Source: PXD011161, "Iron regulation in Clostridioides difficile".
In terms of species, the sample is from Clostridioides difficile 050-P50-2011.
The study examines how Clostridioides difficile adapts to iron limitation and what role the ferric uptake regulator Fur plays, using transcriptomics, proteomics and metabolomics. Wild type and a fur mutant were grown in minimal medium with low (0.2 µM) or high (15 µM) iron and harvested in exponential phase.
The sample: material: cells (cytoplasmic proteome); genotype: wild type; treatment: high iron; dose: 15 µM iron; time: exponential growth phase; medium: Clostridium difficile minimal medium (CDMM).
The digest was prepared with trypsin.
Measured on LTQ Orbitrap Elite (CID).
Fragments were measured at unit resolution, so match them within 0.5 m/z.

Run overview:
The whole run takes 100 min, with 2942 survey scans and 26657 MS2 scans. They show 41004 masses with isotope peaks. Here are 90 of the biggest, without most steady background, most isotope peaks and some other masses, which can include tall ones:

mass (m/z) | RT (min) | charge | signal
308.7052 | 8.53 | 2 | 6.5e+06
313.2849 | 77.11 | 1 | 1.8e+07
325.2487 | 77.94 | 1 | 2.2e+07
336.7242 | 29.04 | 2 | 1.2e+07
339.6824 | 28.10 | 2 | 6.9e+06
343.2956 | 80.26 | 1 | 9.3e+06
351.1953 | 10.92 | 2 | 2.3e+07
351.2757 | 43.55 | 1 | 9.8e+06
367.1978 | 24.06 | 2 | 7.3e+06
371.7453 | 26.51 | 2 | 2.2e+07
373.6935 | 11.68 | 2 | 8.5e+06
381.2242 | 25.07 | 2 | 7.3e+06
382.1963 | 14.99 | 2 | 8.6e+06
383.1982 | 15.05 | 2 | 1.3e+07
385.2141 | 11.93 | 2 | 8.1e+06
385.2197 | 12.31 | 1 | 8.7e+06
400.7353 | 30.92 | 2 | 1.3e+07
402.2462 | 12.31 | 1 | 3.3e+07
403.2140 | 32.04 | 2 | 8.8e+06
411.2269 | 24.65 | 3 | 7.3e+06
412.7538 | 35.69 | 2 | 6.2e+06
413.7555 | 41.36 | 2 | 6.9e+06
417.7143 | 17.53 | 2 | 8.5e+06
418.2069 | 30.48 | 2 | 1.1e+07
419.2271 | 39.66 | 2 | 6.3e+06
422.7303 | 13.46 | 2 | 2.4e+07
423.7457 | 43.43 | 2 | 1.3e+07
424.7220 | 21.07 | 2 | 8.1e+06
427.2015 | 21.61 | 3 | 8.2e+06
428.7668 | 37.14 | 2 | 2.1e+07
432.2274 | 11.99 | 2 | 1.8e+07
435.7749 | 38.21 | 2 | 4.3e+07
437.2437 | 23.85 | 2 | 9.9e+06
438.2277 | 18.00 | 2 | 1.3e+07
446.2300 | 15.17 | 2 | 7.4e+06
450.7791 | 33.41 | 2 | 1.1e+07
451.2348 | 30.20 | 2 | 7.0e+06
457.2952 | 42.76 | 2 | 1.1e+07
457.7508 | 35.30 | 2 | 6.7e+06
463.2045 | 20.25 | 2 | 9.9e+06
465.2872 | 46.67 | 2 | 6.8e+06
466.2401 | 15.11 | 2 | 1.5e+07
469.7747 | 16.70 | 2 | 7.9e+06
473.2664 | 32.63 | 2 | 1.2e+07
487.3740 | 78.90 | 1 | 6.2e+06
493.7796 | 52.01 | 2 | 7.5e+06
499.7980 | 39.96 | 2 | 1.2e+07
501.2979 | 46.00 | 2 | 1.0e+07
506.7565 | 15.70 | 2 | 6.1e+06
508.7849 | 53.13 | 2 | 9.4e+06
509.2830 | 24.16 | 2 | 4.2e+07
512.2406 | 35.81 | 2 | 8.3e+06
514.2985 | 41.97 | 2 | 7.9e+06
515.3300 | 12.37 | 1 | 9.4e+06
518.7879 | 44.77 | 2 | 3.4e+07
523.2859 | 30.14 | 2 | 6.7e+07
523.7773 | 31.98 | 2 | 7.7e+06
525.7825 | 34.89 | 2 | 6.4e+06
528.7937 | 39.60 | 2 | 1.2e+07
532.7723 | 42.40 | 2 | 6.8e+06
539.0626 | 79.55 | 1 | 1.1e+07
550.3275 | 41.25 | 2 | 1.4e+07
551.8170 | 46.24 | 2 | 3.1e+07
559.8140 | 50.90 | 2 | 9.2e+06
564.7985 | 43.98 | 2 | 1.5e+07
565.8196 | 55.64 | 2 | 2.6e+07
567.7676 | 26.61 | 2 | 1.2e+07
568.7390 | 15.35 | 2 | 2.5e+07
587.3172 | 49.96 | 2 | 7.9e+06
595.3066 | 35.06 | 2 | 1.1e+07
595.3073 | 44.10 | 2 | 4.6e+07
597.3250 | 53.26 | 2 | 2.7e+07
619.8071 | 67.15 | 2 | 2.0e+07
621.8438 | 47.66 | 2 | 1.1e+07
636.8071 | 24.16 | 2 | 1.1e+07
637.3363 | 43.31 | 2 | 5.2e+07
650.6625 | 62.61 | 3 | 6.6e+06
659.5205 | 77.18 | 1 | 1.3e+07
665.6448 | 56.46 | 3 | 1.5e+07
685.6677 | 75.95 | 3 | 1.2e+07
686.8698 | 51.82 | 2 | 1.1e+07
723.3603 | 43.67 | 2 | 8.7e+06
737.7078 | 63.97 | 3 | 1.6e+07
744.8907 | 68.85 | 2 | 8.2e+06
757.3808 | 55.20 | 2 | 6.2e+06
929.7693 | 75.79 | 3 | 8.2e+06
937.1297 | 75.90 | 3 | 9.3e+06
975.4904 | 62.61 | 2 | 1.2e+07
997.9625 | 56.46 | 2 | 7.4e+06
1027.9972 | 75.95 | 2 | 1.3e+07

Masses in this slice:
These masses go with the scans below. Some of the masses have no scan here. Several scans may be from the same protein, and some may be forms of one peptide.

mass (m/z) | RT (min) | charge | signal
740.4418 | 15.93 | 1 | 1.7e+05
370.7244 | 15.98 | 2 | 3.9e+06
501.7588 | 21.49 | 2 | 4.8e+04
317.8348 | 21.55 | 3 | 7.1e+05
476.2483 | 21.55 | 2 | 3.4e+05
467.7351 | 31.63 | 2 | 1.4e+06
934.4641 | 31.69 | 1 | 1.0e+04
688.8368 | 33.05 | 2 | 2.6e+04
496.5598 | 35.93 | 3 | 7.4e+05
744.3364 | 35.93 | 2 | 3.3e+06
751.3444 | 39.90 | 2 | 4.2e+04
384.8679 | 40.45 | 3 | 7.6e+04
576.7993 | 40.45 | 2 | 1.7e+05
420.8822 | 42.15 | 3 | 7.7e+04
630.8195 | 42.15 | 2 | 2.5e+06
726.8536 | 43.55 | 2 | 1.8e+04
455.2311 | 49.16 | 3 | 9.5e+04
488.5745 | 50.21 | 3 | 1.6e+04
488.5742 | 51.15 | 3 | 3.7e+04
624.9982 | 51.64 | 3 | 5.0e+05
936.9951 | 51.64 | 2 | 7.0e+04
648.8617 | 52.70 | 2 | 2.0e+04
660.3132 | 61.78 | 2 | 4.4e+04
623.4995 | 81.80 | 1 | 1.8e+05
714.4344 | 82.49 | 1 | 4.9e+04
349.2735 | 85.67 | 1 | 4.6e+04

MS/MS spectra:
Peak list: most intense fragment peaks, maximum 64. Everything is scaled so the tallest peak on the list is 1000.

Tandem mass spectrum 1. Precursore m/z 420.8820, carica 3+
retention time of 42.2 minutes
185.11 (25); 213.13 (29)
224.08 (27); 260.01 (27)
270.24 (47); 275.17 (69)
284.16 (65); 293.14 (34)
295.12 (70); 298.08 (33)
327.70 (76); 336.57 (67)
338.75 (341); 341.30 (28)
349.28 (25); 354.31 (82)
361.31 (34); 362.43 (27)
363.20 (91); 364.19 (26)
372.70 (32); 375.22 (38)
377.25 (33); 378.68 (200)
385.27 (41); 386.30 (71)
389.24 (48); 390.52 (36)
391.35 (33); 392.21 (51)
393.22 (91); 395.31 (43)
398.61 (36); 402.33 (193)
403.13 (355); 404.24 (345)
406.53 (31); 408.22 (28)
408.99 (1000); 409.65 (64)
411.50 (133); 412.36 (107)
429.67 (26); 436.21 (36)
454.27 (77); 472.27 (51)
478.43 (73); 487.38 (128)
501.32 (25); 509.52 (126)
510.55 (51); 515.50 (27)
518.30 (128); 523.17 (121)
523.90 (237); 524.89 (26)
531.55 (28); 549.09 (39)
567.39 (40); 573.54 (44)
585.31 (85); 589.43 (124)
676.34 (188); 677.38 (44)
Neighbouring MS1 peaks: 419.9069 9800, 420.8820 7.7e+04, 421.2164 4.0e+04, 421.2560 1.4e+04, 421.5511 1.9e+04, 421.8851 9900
Plausible peptides:
  ESAPSLSAEELK (confidence 99%)
Protein: Sporulation protein (CD630_27170, Q183F0)
Peak labels:
389.24 y3
518.30 y4
589.43 y5
676.34 y6
338.75 y6^2
487.38 y9^2
523.17 y10^2
385.27 b4
472.27 b5
585.31 b6
363.20 b8-H2O^2
677.38 y6 13C

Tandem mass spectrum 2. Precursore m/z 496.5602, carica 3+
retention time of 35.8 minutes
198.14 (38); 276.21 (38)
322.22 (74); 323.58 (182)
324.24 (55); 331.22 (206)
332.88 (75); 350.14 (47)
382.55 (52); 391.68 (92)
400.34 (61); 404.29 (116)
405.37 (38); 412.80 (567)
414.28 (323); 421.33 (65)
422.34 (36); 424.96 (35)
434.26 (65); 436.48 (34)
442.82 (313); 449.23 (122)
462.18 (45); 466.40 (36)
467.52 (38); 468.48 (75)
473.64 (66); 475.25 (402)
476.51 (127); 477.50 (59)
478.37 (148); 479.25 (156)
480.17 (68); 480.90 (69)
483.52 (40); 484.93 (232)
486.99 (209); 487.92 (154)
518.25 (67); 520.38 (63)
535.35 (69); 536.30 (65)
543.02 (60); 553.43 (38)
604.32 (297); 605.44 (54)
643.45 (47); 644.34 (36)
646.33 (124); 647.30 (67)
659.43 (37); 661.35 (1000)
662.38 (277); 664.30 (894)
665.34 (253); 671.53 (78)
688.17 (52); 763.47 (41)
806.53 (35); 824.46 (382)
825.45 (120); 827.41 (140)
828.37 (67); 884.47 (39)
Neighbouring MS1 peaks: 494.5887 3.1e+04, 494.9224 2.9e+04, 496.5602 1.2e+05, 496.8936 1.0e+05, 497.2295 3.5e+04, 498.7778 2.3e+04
Plausible peptides:
  IGDYSQYGEAQEK (confidence 99%)
Protein: Sporulation protein (CD630_27170, Q183F0)
Peak labels:
276.21 y2
404.29 y3
475.25 y4
604.32 y5
661.35 y6
331.22 y6^2
824.46 y7
412.80 y7^2
520.38 y9^2
659.43 y11^2
449.23 b4
664.30 b6
827.41 b7
414.28 b7^2
884.47 b8
442.82 b8^2
518.25 b5-H2O
646.33 b6-H2O
323.58 b6-H2O^2
405.37 y3 13C
605.44 y5 13C
662.38 y6 13C
665.34 b6 13C
825.45 y7 13C
828.37 b7 13C

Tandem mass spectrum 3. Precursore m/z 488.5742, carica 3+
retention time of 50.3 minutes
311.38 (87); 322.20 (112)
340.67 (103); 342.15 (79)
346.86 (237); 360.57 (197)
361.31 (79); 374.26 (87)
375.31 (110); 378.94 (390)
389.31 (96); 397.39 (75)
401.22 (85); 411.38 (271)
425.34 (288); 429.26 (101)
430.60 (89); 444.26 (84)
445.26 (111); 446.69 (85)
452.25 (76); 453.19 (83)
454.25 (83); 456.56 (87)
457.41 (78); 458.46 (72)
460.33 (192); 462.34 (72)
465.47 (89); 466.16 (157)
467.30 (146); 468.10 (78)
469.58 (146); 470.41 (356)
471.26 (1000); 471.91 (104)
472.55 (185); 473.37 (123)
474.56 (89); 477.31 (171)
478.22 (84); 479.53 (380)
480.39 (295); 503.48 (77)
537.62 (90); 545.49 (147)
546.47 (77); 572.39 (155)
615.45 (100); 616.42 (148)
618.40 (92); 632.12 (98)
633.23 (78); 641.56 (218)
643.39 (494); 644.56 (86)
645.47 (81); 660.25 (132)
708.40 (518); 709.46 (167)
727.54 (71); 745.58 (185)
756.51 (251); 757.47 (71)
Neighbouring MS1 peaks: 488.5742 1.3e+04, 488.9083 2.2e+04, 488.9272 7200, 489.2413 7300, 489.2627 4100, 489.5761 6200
Plausible peptides:
  KSIDTYIAM[Oxidation]YDK (confidence 98%)
Protein: Sporulation protein (CD630_27170, Q183F0)
Peak labels:
425.34 y3
572.39 y4
643.39 y5
756.51 y6
378.94 y6^2
460.33 y7^2
545.49 b5
708.40 b6
411.38 b7^2
644.56 y5 13C
709.46 b6 13C
757.47 y6 13C

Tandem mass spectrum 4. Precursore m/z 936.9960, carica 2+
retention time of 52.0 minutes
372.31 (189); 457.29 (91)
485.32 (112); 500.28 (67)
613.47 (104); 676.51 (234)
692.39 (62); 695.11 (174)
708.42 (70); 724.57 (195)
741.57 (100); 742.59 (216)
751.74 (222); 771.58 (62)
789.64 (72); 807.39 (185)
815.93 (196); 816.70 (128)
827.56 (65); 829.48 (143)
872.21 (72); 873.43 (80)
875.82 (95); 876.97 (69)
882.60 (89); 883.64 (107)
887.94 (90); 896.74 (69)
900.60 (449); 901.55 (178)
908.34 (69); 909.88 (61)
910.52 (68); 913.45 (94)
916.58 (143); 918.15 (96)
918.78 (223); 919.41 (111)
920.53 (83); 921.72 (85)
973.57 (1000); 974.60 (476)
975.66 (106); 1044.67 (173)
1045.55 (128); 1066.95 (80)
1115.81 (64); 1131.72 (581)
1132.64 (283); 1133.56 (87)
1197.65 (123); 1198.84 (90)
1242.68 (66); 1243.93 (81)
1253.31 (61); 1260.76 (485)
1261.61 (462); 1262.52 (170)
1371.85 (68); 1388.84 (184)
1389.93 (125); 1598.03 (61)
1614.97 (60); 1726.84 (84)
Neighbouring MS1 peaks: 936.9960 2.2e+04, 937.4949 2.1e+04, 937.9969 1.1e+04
Plausible peptides:
  LEELKESAPSLSAEELK (confidence 99%)
Protein: Sporulation protein (CD630_27170, Q183F0)
Peak labels:
676.51 y6
789.64 y7
973.57 y9
1044.67 y10
1131.72 y11
1260.76 y12
1388.84 y13
695.11 y13^2
751.74 y14^2
372.31 b3
485.32 b4
613.47 b5
742.59 b6
829.48 b7
900.60 b8
1197.65 b11
1726.84 b16
500.28 y4-H2O
771.58 y7-H2O
1242.68 y12-H2O
1371.85 y13-NH3
724.57 b6-H2O
882.60 b8-H2O
883.64 b8-NH3
457.29 a4
901.55 b8 13C
974.60 y9 13C
1045.55 y10 13C
1132.64 y11 13C
1198.84 b11 13C
1261.61 y12 13C
1389.93 y13 13C

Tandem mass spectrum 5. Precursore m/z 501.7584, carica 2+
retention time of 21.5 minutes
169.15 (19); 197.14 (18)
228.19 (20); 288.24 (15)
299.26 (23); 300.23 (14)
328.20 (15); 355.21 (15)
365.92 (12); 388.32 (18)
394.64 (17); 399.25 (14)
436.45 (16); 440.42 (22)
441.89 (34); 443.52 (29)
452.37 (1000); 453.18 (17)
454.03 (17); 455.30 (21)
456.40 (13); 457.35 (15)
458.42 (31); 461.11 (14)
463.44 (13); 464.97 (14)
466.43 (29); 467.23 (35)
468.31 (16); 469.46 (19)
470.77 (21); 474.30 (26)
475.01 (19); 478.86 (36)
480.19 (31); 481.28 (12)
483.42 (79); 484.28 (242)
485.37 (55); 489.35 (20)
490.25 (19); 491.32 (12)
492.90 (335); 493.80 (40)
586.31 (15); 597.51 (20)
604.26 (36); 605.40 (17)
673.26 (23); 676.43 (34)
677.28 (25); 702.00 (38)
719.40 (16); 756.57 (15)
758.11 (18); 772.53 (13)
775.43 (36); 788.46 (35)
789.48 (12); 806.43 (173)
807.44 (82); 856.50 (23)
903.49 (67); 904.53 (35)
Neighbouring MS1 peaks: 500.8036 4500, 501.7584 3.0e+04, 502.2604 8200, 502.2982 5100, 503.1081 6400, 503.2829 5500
Plausible peptides:
  VPSDSEIQK (confidence 99%)
Protein: FAD:protein FMN transferase (apbE, A0AB74R2J5)
Peak labels:
604.26 y5
806.43 y7
903.49 y8
452.37 y8^2
856.50 b8
788.46 y7-H2O
492.90 precursor-H2O^2
605.40 y5 13C
789.48 y7-H2O 13C
807.44 y7 13C
904.53 y8 13C

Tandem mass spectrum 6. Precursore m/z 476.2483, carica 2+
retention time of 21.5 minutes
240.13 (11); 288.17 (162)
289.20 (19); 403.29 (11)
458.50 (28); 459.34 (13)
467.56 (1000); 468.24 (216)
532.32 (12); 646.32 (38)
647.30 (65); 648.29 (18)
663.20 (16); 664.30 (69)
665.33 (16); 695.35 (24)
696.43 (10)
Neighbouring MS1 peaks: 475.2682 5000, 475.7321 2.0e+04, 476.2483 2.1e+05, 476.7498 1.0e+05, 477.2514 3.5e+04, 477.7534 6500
Plausible peptides:
  QKYEDLR (confidence 99%)
Protein: Sporulation protein (CD630_27170, Q183F0)
Peak labels:
288.17 y2
695.35 y5
664.30 b5
240.13 b2-NH3
646.32 b5-H2O
647.30 b5-NH3
467.56 precursor-H2O^2
648.29 b5-NH3 13C
665.33 b5 13C
696.43 y5 13C

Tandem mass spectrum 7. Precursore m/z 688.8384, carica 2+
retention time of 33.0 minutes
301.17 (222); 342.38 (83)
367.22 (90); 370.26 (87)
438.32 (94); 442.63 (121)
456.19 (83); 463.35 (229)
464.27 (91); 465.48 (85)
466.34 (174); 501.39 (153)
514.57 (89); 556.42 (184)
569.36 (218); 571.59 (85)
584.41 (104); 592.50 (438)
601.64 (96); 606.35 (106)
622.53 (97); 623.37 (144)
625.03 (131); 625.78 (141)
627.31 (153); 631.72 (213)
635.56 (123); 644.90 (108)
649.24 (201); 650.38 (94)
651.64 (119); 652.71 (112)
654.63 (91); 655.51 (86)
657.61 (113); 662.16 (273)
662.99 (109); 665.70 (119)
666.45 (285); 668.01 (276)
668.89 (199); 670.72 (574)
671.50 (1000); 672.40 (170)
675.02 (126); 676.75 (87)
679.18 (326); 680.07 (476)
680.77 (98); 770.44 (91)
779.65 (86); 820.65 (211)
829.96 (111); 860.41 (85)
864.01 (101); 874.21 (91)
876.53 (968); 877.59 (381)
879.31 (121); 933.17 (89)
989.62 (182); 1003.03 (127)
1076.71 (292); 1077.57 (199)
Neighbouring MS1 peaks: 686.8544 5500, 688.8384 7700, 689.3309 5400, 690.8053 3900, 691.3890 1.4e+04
Plausible peptides:
  NGESIGNIETTNK (confidence 98%)
Protein: FAD:protein FMN transferase (apbE, A0AB74R2J5)
Peak labels:
463.35 y4
592.50 y5
876.53 y8
989.62 y9
1076.71 y10
301.17 b3
501.39 b5
370.26 b4-H2O
680.07 precursor-H2O^2
464.27 y4 13C
877.59 y8 13C
1077.57 y10 13C

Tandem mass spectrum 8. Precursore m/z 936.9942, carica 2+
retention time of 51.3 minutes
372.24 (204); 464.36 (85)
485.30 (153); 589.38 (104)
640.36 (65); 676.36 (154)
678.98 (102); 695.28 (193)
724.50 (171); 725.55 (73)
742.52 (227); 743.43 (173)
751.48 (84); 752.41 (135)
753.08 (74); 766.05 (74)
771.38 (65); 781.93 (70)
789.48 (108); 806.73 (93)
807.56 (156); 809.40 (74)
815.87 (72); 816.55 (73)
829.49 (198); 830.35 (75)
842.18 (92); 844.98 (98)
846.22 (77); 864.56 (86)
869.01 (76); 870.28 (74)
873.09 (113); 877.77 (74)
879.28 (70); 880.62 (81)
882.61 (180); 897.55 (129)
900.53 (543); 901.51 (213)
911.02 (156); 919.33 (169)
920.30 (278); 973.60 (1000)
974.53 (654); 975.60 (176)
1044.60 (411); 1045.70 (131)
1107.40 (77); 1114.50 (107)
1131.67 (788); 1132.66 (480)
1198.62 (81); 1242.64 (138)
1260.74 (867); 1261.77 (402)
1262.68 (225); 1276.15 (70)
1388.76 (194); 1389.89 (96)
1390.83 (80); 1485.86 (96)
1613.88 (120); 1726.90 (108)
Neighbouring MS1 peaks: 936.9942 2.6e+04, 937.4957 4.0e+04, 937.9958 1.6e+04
The same precursor as scan 4. The peaks in common include scan 4's y6, y7, y9, y10, y11, y12, y13 and y14^2.
Plausible peptides:
  LEELKESAPSLSAEELK (confidence 99%)
Protein: Sporulation protein (CD630_27170, Q183F0)
Peak labels:
589.38 y5
676.36 y6
789.48 y7
973.60 y9
1044.60 y10
1131.67 y11
1260.74 y12
1388.76 y13
751.48 y14^2
815.87 y15^2
880.62 y16^2
372.24 b3
485.30 b4
742.52 b6
829.49 b7
900.53 b8
1613.88 b15
1726.90 b16
771.38 y7-H2O
1242.64 y12-H2O
724.50 b6-H2O
830.35 b7 13C
901.51 b8 13C
974.53 y9 13C
1045.70 y10 13C
1132.66 y11 13C
1261.77 y12 13C
1389.89 y13 13C

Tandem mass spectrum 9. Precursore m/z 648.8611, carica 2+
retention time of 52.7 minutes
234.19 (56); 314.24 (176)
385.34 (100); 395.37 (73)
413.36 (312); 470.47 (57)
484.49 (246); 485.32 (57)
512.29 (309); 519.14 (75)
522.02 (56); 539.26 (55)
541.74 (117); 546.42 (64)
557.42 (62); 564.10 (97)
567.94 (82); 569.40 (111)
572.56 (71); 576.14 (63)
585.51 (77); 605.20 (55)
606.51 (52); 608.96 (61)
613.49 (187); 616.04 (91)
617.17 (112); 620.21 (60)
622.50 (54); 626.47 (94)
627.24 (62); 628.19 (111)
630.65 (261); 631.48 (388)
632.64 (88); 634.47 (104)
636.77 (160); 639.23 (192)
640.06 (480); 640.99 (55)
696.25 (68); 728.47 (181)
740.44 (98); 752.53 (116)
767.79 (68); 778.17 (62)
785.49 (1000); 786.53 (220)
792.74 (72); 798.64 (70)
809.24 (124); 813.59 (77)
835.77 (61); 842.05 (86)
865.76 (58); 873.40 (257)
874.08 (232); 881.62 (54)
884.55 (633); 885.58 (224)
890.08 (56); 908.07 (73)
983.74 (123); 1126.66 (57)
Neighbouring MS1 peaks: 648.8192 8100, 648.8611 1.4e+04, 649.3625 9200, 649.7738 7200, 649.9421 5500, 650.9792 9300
Plausible peptides:
  VDVVVGDEPVLR (confidence 99%)
Protein: histidine kinase (CD630_17380, Q186U6)
Peak labels:
484.49 y4
613.49 y5
728.47 y6
785.49 y7
884.55 y8
983.74 y9
314.24 b3
413.36 b4
512.29 b5
569.40 b6
813.59 b8
395.37 b4-H2O
385.34 a4
640.06 precursor-H2O^2
485.32 y4 13C
786.53 y7 13C
885.58 y8 13C

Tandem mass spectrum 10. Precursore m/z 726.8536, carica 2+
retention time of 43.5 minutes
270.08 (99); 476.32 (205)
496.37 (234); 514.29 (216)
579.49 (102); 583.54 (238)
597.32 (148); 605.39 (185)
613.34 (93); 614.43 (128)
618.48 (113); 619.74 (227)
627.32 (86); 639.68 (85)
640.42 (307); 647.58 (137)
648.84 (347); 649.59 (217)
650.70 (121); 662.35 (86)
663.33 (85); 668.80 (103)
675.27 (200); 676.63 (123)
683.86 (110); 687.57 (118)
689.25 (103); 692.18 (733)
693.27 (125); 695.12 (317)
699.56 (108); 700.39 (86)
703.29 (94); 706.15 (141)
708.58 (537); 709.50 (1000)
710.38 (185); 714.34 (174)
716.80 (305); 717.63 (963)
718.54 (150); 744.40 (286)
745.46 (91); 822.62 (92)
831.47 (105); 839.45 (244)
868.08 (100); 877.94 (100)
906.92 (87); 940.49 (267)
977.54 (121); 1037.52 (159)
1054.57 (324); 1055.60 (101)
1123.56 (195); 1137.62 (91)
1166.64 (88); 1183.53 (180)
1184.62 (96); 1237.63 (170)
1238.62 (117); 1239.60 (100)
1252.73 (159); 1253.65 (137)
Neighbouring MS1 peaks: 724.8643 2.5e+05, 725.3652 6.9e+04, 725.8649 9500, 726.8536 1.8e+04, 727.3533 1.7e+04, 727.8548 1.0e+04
Plausible peptides:
  GVIENTFSENTNK (confidence 99%)
Protein: histidine kinase (CD630_17380, Q186U6)
Peak labels:
476.32 y4
605.39 y5
692.18 y6
839.45 y7
940.49 y8
1054.57 y9
1183.53 y10
648.84 y11^2
614.43 b6
977.54 b9
1037.52 y9-NH3
496.37 b5-NH3
597.32 b6-NH3
744.40 b7-NH3
831.47 b8-NH3
717.63 precursor-H2O^2
693.27 y6 13C
745.46 b7-NH3 13C
1055.60 y9 13C
1184.62 y10 13C

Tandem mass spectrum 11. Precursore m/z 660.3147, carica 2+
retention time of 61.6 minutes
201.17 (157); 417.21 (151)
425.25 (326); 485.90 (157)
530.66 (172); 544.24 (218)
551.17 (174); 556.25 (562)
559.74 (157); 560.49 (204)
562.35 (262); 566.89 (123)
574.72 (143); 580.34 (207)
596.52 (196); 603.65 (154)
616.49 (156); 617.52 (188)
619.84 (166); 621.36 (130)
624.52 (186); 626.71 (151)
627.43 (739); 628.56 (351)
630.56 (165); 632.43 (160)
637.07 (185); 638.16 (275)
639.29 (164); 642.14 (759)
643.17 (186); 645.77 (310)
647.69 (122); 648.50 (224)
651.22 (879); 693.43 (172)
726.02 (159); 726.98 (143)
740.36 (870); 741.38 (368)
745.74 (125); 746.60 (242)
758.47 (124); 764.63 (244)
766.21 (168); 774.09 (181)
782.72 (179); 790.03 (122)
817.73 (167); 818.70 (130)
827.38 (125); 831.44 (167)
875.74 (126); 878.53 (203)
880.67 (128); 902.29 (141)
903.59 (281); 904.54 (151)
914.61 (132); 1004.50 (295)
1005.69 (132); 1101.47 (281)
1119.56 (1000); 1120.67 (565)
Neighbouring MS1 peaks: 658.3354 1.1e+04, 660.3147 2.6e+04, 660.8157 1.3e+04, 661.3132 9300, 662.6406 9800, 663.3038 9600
Plausible peptides:
  SIDTYIAMYDK (confidence 99%)
Protein: Sporulation protein (CD630_27170, Q183F0)
Peak labels:
425.25 y3
556.25 y4
627.43 y5
740.36 y6
903.59 y7
1004.50 y8
1119.56 y9
560.49 y9^2
201.17 b2
417.21 b4
580.34 b5
693.43 b6
562.35 b5-H2O
651.22 precursor-H2O^2
628.56 y5 13C
741.38 y6 13C
904.54 y7 13C
1005.69 y8 13C
1120.67 y9 13C

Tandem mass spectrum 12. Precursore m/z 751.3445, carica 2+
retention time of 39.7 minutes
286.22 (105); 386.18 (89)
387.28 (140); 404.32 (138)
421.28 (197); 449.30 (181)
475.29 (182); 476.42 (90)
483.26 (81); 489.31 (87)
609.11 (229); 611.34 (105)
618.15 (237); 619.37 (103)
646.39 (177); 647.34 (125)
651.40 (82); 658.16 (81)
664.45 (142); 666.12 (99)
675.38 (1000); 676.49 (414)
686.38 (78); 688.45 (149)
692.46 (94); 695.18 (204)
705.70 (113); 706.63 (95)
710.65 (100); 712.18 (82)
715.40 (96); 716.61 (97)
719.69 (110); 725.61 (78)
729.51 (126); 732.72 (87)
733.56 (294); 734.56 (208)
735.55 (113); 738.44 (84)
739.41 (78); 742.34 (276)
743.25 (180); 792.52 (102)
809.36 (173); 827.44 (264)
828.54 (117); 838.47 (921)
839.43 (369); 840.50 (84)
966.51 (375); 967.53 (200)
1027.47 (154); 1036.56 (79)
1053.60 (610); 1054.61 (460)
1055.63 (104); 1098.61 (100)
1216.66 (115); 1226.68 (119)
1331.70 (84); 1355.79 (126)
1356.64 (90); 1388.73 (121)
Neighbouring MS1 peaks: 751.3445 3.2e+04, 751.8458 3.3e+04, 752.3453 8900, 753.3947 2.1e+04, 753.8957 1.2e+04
Compared with scan 2, this peptide measures about 14.02 Da heavier. Recurring here: scan 2's b4, b6, b7, y3 and y4. Moved by the same mass: scan 2's y6 to 675.38, y7 to 838.47.
Plausible peptides:
  IGDYSQYGE[Methyl]AQEK (confidence 90%)
Protein: Sporulation protein (CD630_27170, Q183F0)
Peak labels:
404.32 y3
475.29 y4
675.38 y6
838.47 y7
966.51 y8
1053.60 y9
1216.66 y10
609.11 y10^2
1331.70 y11
1388.73 y12
286.22 b3
449.30 b4
664.45 b6
827.44 b7
1027.47 b9
1098.61 b10
1226.68 b11
387.28 y3-NH3
1036.56 y9-NH3
646.39 b6-H2O
809.36 b7-H2O
421.28 a4
742.34 precursor-H2O^2
676.49 y6 13C
828.54 b7 13C
839.43 y7 13C
967.53 y8 13C
1054.61 y9 13C

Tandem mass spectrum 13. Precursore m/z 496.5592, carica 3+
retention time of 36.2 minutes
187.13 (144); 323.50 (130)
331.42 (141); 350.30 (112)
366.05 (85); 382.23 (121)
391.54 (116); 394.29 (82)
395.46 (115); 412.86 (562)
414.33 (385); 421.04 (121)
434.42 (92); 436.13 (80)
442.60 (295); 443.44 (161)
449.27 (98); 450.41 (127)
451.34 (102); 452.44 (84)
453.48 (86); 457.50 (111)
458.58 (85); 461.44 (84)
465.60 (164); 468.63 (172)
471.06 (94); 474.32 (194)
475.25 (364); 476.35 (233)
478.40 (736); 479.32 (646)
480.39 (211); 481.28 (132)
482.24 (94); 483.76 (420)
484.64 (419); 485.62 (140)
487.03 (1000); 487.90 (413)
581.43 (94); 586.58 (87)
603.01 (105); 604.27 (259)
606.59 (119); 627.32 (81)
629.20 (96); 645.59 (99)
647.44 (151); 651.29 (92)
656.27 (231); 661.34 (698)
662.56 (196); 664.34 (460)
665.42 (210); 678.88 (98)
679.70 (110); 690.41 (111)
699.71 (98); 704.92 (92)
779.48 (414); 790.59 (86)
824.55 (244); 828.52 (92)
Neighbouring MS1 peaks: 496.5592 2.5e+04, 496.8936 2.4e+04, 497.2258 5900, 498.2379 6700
Same precursor as scan 2 and at about the same time. Shared peaks include scan 2's b4, b6, b7^2, y4, y5, y6, y6^2 and y7^2.
Plausible peptides:
  IGDYSQYGEAQEK (confidence 99%)
Protein: Sporulation protein (CD630_27170, Q183F0)
Peak labels:
475.25 y4
604.27 y5
661.34 y6
331.42 y6^2
412.86 y7^2
449.27 b4
664.34 b6
414.33 b7^2
665.42 b6 13C

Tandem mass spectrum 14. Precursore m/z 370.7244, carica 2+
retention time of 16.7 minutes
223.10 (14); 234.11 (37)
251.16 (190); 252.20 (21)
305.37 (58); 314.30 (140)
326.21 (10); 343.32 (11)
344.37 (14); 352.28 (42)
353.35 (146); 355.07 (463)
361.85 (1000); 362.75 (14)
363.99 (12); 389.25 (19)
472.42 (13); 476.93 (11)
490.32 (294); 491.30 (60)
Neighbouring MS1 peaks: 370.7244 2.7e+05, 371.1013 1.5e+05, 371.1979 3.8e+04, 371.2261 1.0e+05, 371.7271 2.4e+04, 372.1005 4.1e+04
Plausible peptides:
  IHTKGGK (confidence 90%)
Protein: Acetylglutamate kinase (argB, Q188A2)
Peak labels:
490.32 y5
314.30 y6^2
251.16 b2
352.28 b3
305.37 y6-H2O^2
234.11 b2-NH3
361.85 precursor-H2O^2
491.30 y5 13C

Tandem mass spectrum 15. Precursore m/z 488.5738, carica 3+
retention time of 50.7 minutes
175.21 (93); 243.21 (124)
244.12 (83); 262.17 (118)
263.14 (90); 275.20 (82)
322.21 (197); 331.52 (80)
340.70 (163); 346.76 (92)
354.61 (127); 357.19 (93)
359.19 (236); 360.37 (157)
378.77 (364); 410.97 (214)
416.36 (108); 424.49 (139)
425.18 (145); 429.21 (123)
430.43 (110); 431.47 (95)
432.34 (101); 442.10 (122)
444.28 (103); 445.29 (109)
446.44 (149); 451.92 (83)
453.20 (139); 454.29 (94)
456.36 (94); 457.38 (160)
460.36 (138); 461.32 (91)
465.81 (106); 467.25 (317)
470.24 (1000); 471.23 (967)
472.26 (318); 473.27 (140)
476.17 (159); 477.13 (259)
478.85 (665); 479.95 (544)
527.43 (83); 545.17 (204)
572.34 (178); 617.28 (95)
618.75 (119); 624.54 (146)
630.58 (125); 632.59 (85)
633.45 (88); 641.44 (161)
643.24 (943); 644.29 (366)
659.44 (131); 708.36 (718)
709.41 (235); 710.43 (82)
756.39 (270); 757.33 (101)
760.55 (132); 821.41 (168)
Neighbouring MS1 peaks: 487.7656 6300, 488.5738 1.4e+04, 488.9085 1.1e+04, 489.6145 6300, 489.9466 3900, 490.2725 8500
Same precursor as scan 3 and at about the same time. Shared peaks include that scan's b6, y3, y4, y5, y6, y6^2 and y7^2.
Plausible peptides:
  KSIDTYIAM[Oxidation]YDK (confidence 99%)
Protein: Sporulation protein (CD630_27170, Q183F0)
Peak labels:
262.17 y2
425.18 y3
572.34 y4
643.24 y5
756.39 y6
378.77 y6^2
460.36 y7^2
444.28 b4
708.36 b6
354.61 b6^2
821.41 b7
659.44 b11^2 or y11-H2O^2
644.29 y5 13C
709.41 b6 13C
757.33 y6 13C

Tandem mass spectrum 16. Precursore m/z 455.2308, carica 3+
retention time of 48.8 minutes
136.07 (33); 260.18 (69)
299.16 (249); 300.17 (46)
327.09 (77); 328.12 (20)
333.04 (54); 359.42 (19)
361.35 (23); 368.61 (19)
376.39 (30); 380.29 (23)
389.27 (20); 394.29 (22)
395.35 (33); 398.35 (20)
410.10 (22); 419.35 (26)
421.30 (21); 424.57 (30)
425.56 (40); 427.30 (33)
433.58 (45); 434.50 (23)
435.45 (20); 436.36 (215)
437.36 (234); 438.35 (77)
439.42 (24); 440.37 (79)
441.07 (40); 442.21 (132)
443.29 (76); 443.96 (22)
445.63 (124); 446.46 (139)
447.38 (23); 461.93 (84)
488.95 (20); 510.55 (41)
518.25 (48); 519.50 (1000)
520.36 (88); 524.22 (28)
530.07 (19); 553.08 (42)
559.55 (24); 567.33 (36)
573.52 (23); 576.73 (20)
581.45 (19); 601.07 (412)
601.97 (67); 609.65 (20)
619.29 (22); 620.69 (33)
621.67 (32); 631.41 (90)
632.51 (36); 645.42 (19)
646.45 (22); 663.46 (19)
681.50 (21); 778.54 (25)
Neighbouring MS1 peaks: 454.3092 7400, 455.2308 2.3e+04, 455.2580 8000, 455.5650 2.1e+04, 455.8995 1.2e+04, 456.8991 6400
Plausible peptides:
  YYDYKLEELK (confidence 99%)
Protein: Sporulation protein (CD630_27170, Q183F0)
Peak labels:
260.18 y2
389.27 y3
518.25 y4
631.41 y5
380.29 y6^2
461.93 y7^2
519.50 y8^2
601.07 y9^2
327.09 b2
442.21 b3
299.16 a2
632.51 y5 13C

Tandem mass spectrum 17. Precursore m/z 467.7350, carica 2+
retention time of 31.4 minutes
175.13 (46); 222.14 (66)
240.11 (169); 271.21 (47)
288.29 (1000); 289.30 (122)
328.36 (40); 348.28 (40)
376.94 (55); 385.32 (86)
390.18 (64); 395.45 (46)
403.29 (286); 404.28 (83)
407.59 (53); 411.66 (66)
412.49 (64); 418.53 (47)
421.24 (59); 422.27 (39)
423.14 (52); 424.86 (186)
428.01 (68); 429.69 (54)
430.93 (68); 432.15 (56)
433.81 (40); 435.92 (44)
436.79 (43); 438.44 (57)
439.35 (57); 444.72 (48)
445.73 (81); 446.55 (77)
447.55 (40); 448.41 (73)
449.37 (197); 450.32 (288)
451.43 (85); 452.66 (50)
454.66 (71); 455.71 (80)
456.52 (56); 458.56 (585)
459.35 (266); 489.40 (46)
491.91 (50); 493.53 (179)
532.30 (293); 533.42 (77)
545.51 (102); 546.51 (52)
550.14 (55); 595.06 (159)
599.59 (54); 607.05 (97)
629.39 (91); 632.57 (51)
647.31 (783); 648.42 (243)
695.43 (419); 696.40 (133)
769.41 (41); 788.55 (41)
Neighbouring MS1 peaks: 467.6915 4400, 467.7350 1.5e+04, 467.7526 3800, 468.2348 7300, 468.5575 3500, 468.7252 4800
Against scan 6, this peptide measures about 17.03 Da lighter. Shared peaks include that scan's y2 and y5. Moved by the same mass: that scan's b5 to 647.31.
Plausible peptides:
  [Gln->pyro-Glu]-QKYEDLR (confidence 99%)
Protein: Sporulation protein (CD630_27170, Q183F0)
Peak labels:
175.13 y1
288.29 y2
695.43 y5
240.11 b2
647.31 b5
271.21 y2-NH3
222.14 b2-H2O
629.39 b5-H2O
385.32 b3-H2O or y3-H2O
403.29 y3 or b3
532.30 y4 or b4
458.56 precursor-H2O^2
648.42 b5 13C
696.40 y5 13C

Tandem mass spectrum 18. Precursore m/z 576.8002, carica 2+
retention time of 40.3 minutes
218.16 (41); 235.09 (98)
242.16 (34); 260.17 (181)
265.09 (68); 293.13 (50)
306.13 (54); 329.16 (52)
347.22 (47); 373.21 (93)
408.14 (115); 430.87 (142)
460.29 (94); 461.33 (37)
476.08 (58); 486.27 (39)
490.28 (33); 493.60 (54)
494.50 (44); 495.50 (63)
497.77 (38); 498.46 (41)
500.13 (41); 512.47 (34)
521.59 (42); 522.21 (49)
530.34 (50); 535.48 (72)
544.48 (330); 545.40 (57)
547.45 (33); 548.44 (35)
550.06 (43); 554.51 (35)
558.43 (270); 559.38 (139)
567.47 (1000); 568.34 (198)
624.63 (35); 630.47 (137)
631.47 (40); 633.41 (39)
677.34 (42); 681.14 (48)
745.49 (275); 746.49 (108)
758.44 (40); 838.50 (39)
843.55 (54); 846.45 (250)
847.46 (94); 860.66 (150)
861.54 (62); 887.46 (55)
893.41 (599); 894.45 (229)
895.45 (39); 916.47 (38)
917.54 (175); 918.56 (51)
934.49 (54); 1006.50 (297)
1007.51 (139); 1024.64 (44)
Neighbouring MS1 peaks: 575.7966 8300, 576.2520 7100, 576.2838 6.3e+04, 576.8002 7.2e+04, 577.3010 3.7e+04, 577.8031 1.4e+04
Plausible peptides:
  YEDLRSELK (confidence 99%)
Protein: Sporulation protein (CD630_27170, Q183F0)
Peak labels:
260.17 y2
745.49 y6
373.21 y6^2
860.66 y7
430.87 y7^2
293.13 b2
408.14 b3
677.34 b5
893.41 b7
1006.50 b8
242.16 y2-H2O
843.55 y7-NH3
265.09 a2
567.47 precursor-H2O^2
746.49 y6 13C
861.54 y7 13C
894.45 b7 13C
1007.51 b8 13C

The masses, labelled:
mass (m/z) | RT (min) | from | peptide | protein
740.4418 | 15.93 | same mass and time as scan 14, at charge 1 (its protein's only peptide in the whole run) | IHTKGGK | argB (rests on one peptide)
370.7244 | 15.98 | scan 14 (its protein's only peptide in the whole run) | IHTKGGK | argB (rests on one peptide)
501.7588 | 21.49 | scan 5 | VPSDSEIQK | apbE
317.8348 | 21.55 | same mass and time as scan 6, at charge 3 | QKYEDLR | Sporulation protein (Q183F0)
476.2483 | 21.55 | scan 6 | QKYEDLR | Sporulation protein (Q183F0)
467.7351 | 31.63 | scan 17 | [Gln->pyro-Glu]-QKYEDLR | Sporulation protein (Q183F0)
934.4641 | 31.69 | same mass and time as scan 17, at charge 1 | [Gln->pyro-Glu]-QKYEDLR | Sporulation protein (Q183F0)
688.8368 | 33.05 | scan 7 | NGESIGNIETTNK | apbE
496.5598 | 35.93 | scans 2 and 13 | IGDYSQYGEAQEK | Sporulation protein (Q183F0)
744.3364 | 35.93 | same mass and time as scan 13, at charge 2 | IGDYSQYGEAQEK | Sporulation protein (Q183F0)
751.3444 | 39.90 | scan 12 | IGDYSQYGE[Methyl]AQEK | Sporulation protein (Q183F0)
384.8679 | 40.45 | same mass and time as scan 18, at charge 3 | YEDLRSELK | Sporulation protein (Q183F0)
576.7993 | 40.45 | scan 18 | YEDLRSELK | Sporulation protein (Q183F0)
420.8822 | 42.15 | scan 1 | ESAPSLSAEELK | Sporulation protein (Q183F0)
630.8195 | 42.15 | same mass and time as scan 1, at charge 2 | ESAPSLSAEELK | Sporulation protein (Q183F0)
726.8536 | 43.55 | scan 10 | GVIENTFSENTNK | histidine kinase (Q186U6)
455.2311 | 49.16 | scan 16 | YYDYKLEELK | Sporulation protein (Q183F0)
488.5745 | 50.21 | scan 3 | KSIDTYIAM[Oxidation]YDK | Sporulation protein (Q183F0)
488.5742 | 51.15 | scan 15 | KSIDTYIAM[Oxidation]YDK | Sporulation protein (Q183F0)
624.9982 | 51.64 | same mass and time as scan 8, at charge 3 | LEELKESAPSLSAEELK | Sporulation protein (Q183F0)
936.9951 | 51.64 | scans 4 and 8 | LEELKESAPSLSAEELK | Sporulation protein (Q183F0)
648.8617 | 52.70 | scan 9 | VDVVVGDEPVLR | histidine kinase (Q186U6)
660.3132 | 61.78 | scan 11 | SIDTYIAMYDK | Sporulation protein (Q183F0)
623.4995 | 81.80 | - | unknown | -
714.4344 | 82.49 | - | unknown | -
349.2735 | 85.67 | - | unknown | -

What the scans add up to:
- Scans 1, 2, 3, 4, 6, 8, 11, 12, 13, 15, 16, 17 and 18: 8 peptides of Sporulation protein (CD630_27170, Q183F0). These scans cover residues 761-773 and 780-824 of its 847 residues.
- Scans 5 and 7: 2 peptides of FAD:protein FMN transferase (apbE, A0AB74R2J5). These scans cover residues 138-146 and 231-243 of its 352 residues.
- Scans 9 and 10: 2 peptides of histidine kinase (CD630_17380, Q186U6). These scans cover residues 205-216 and 381-393 of its 664 residues.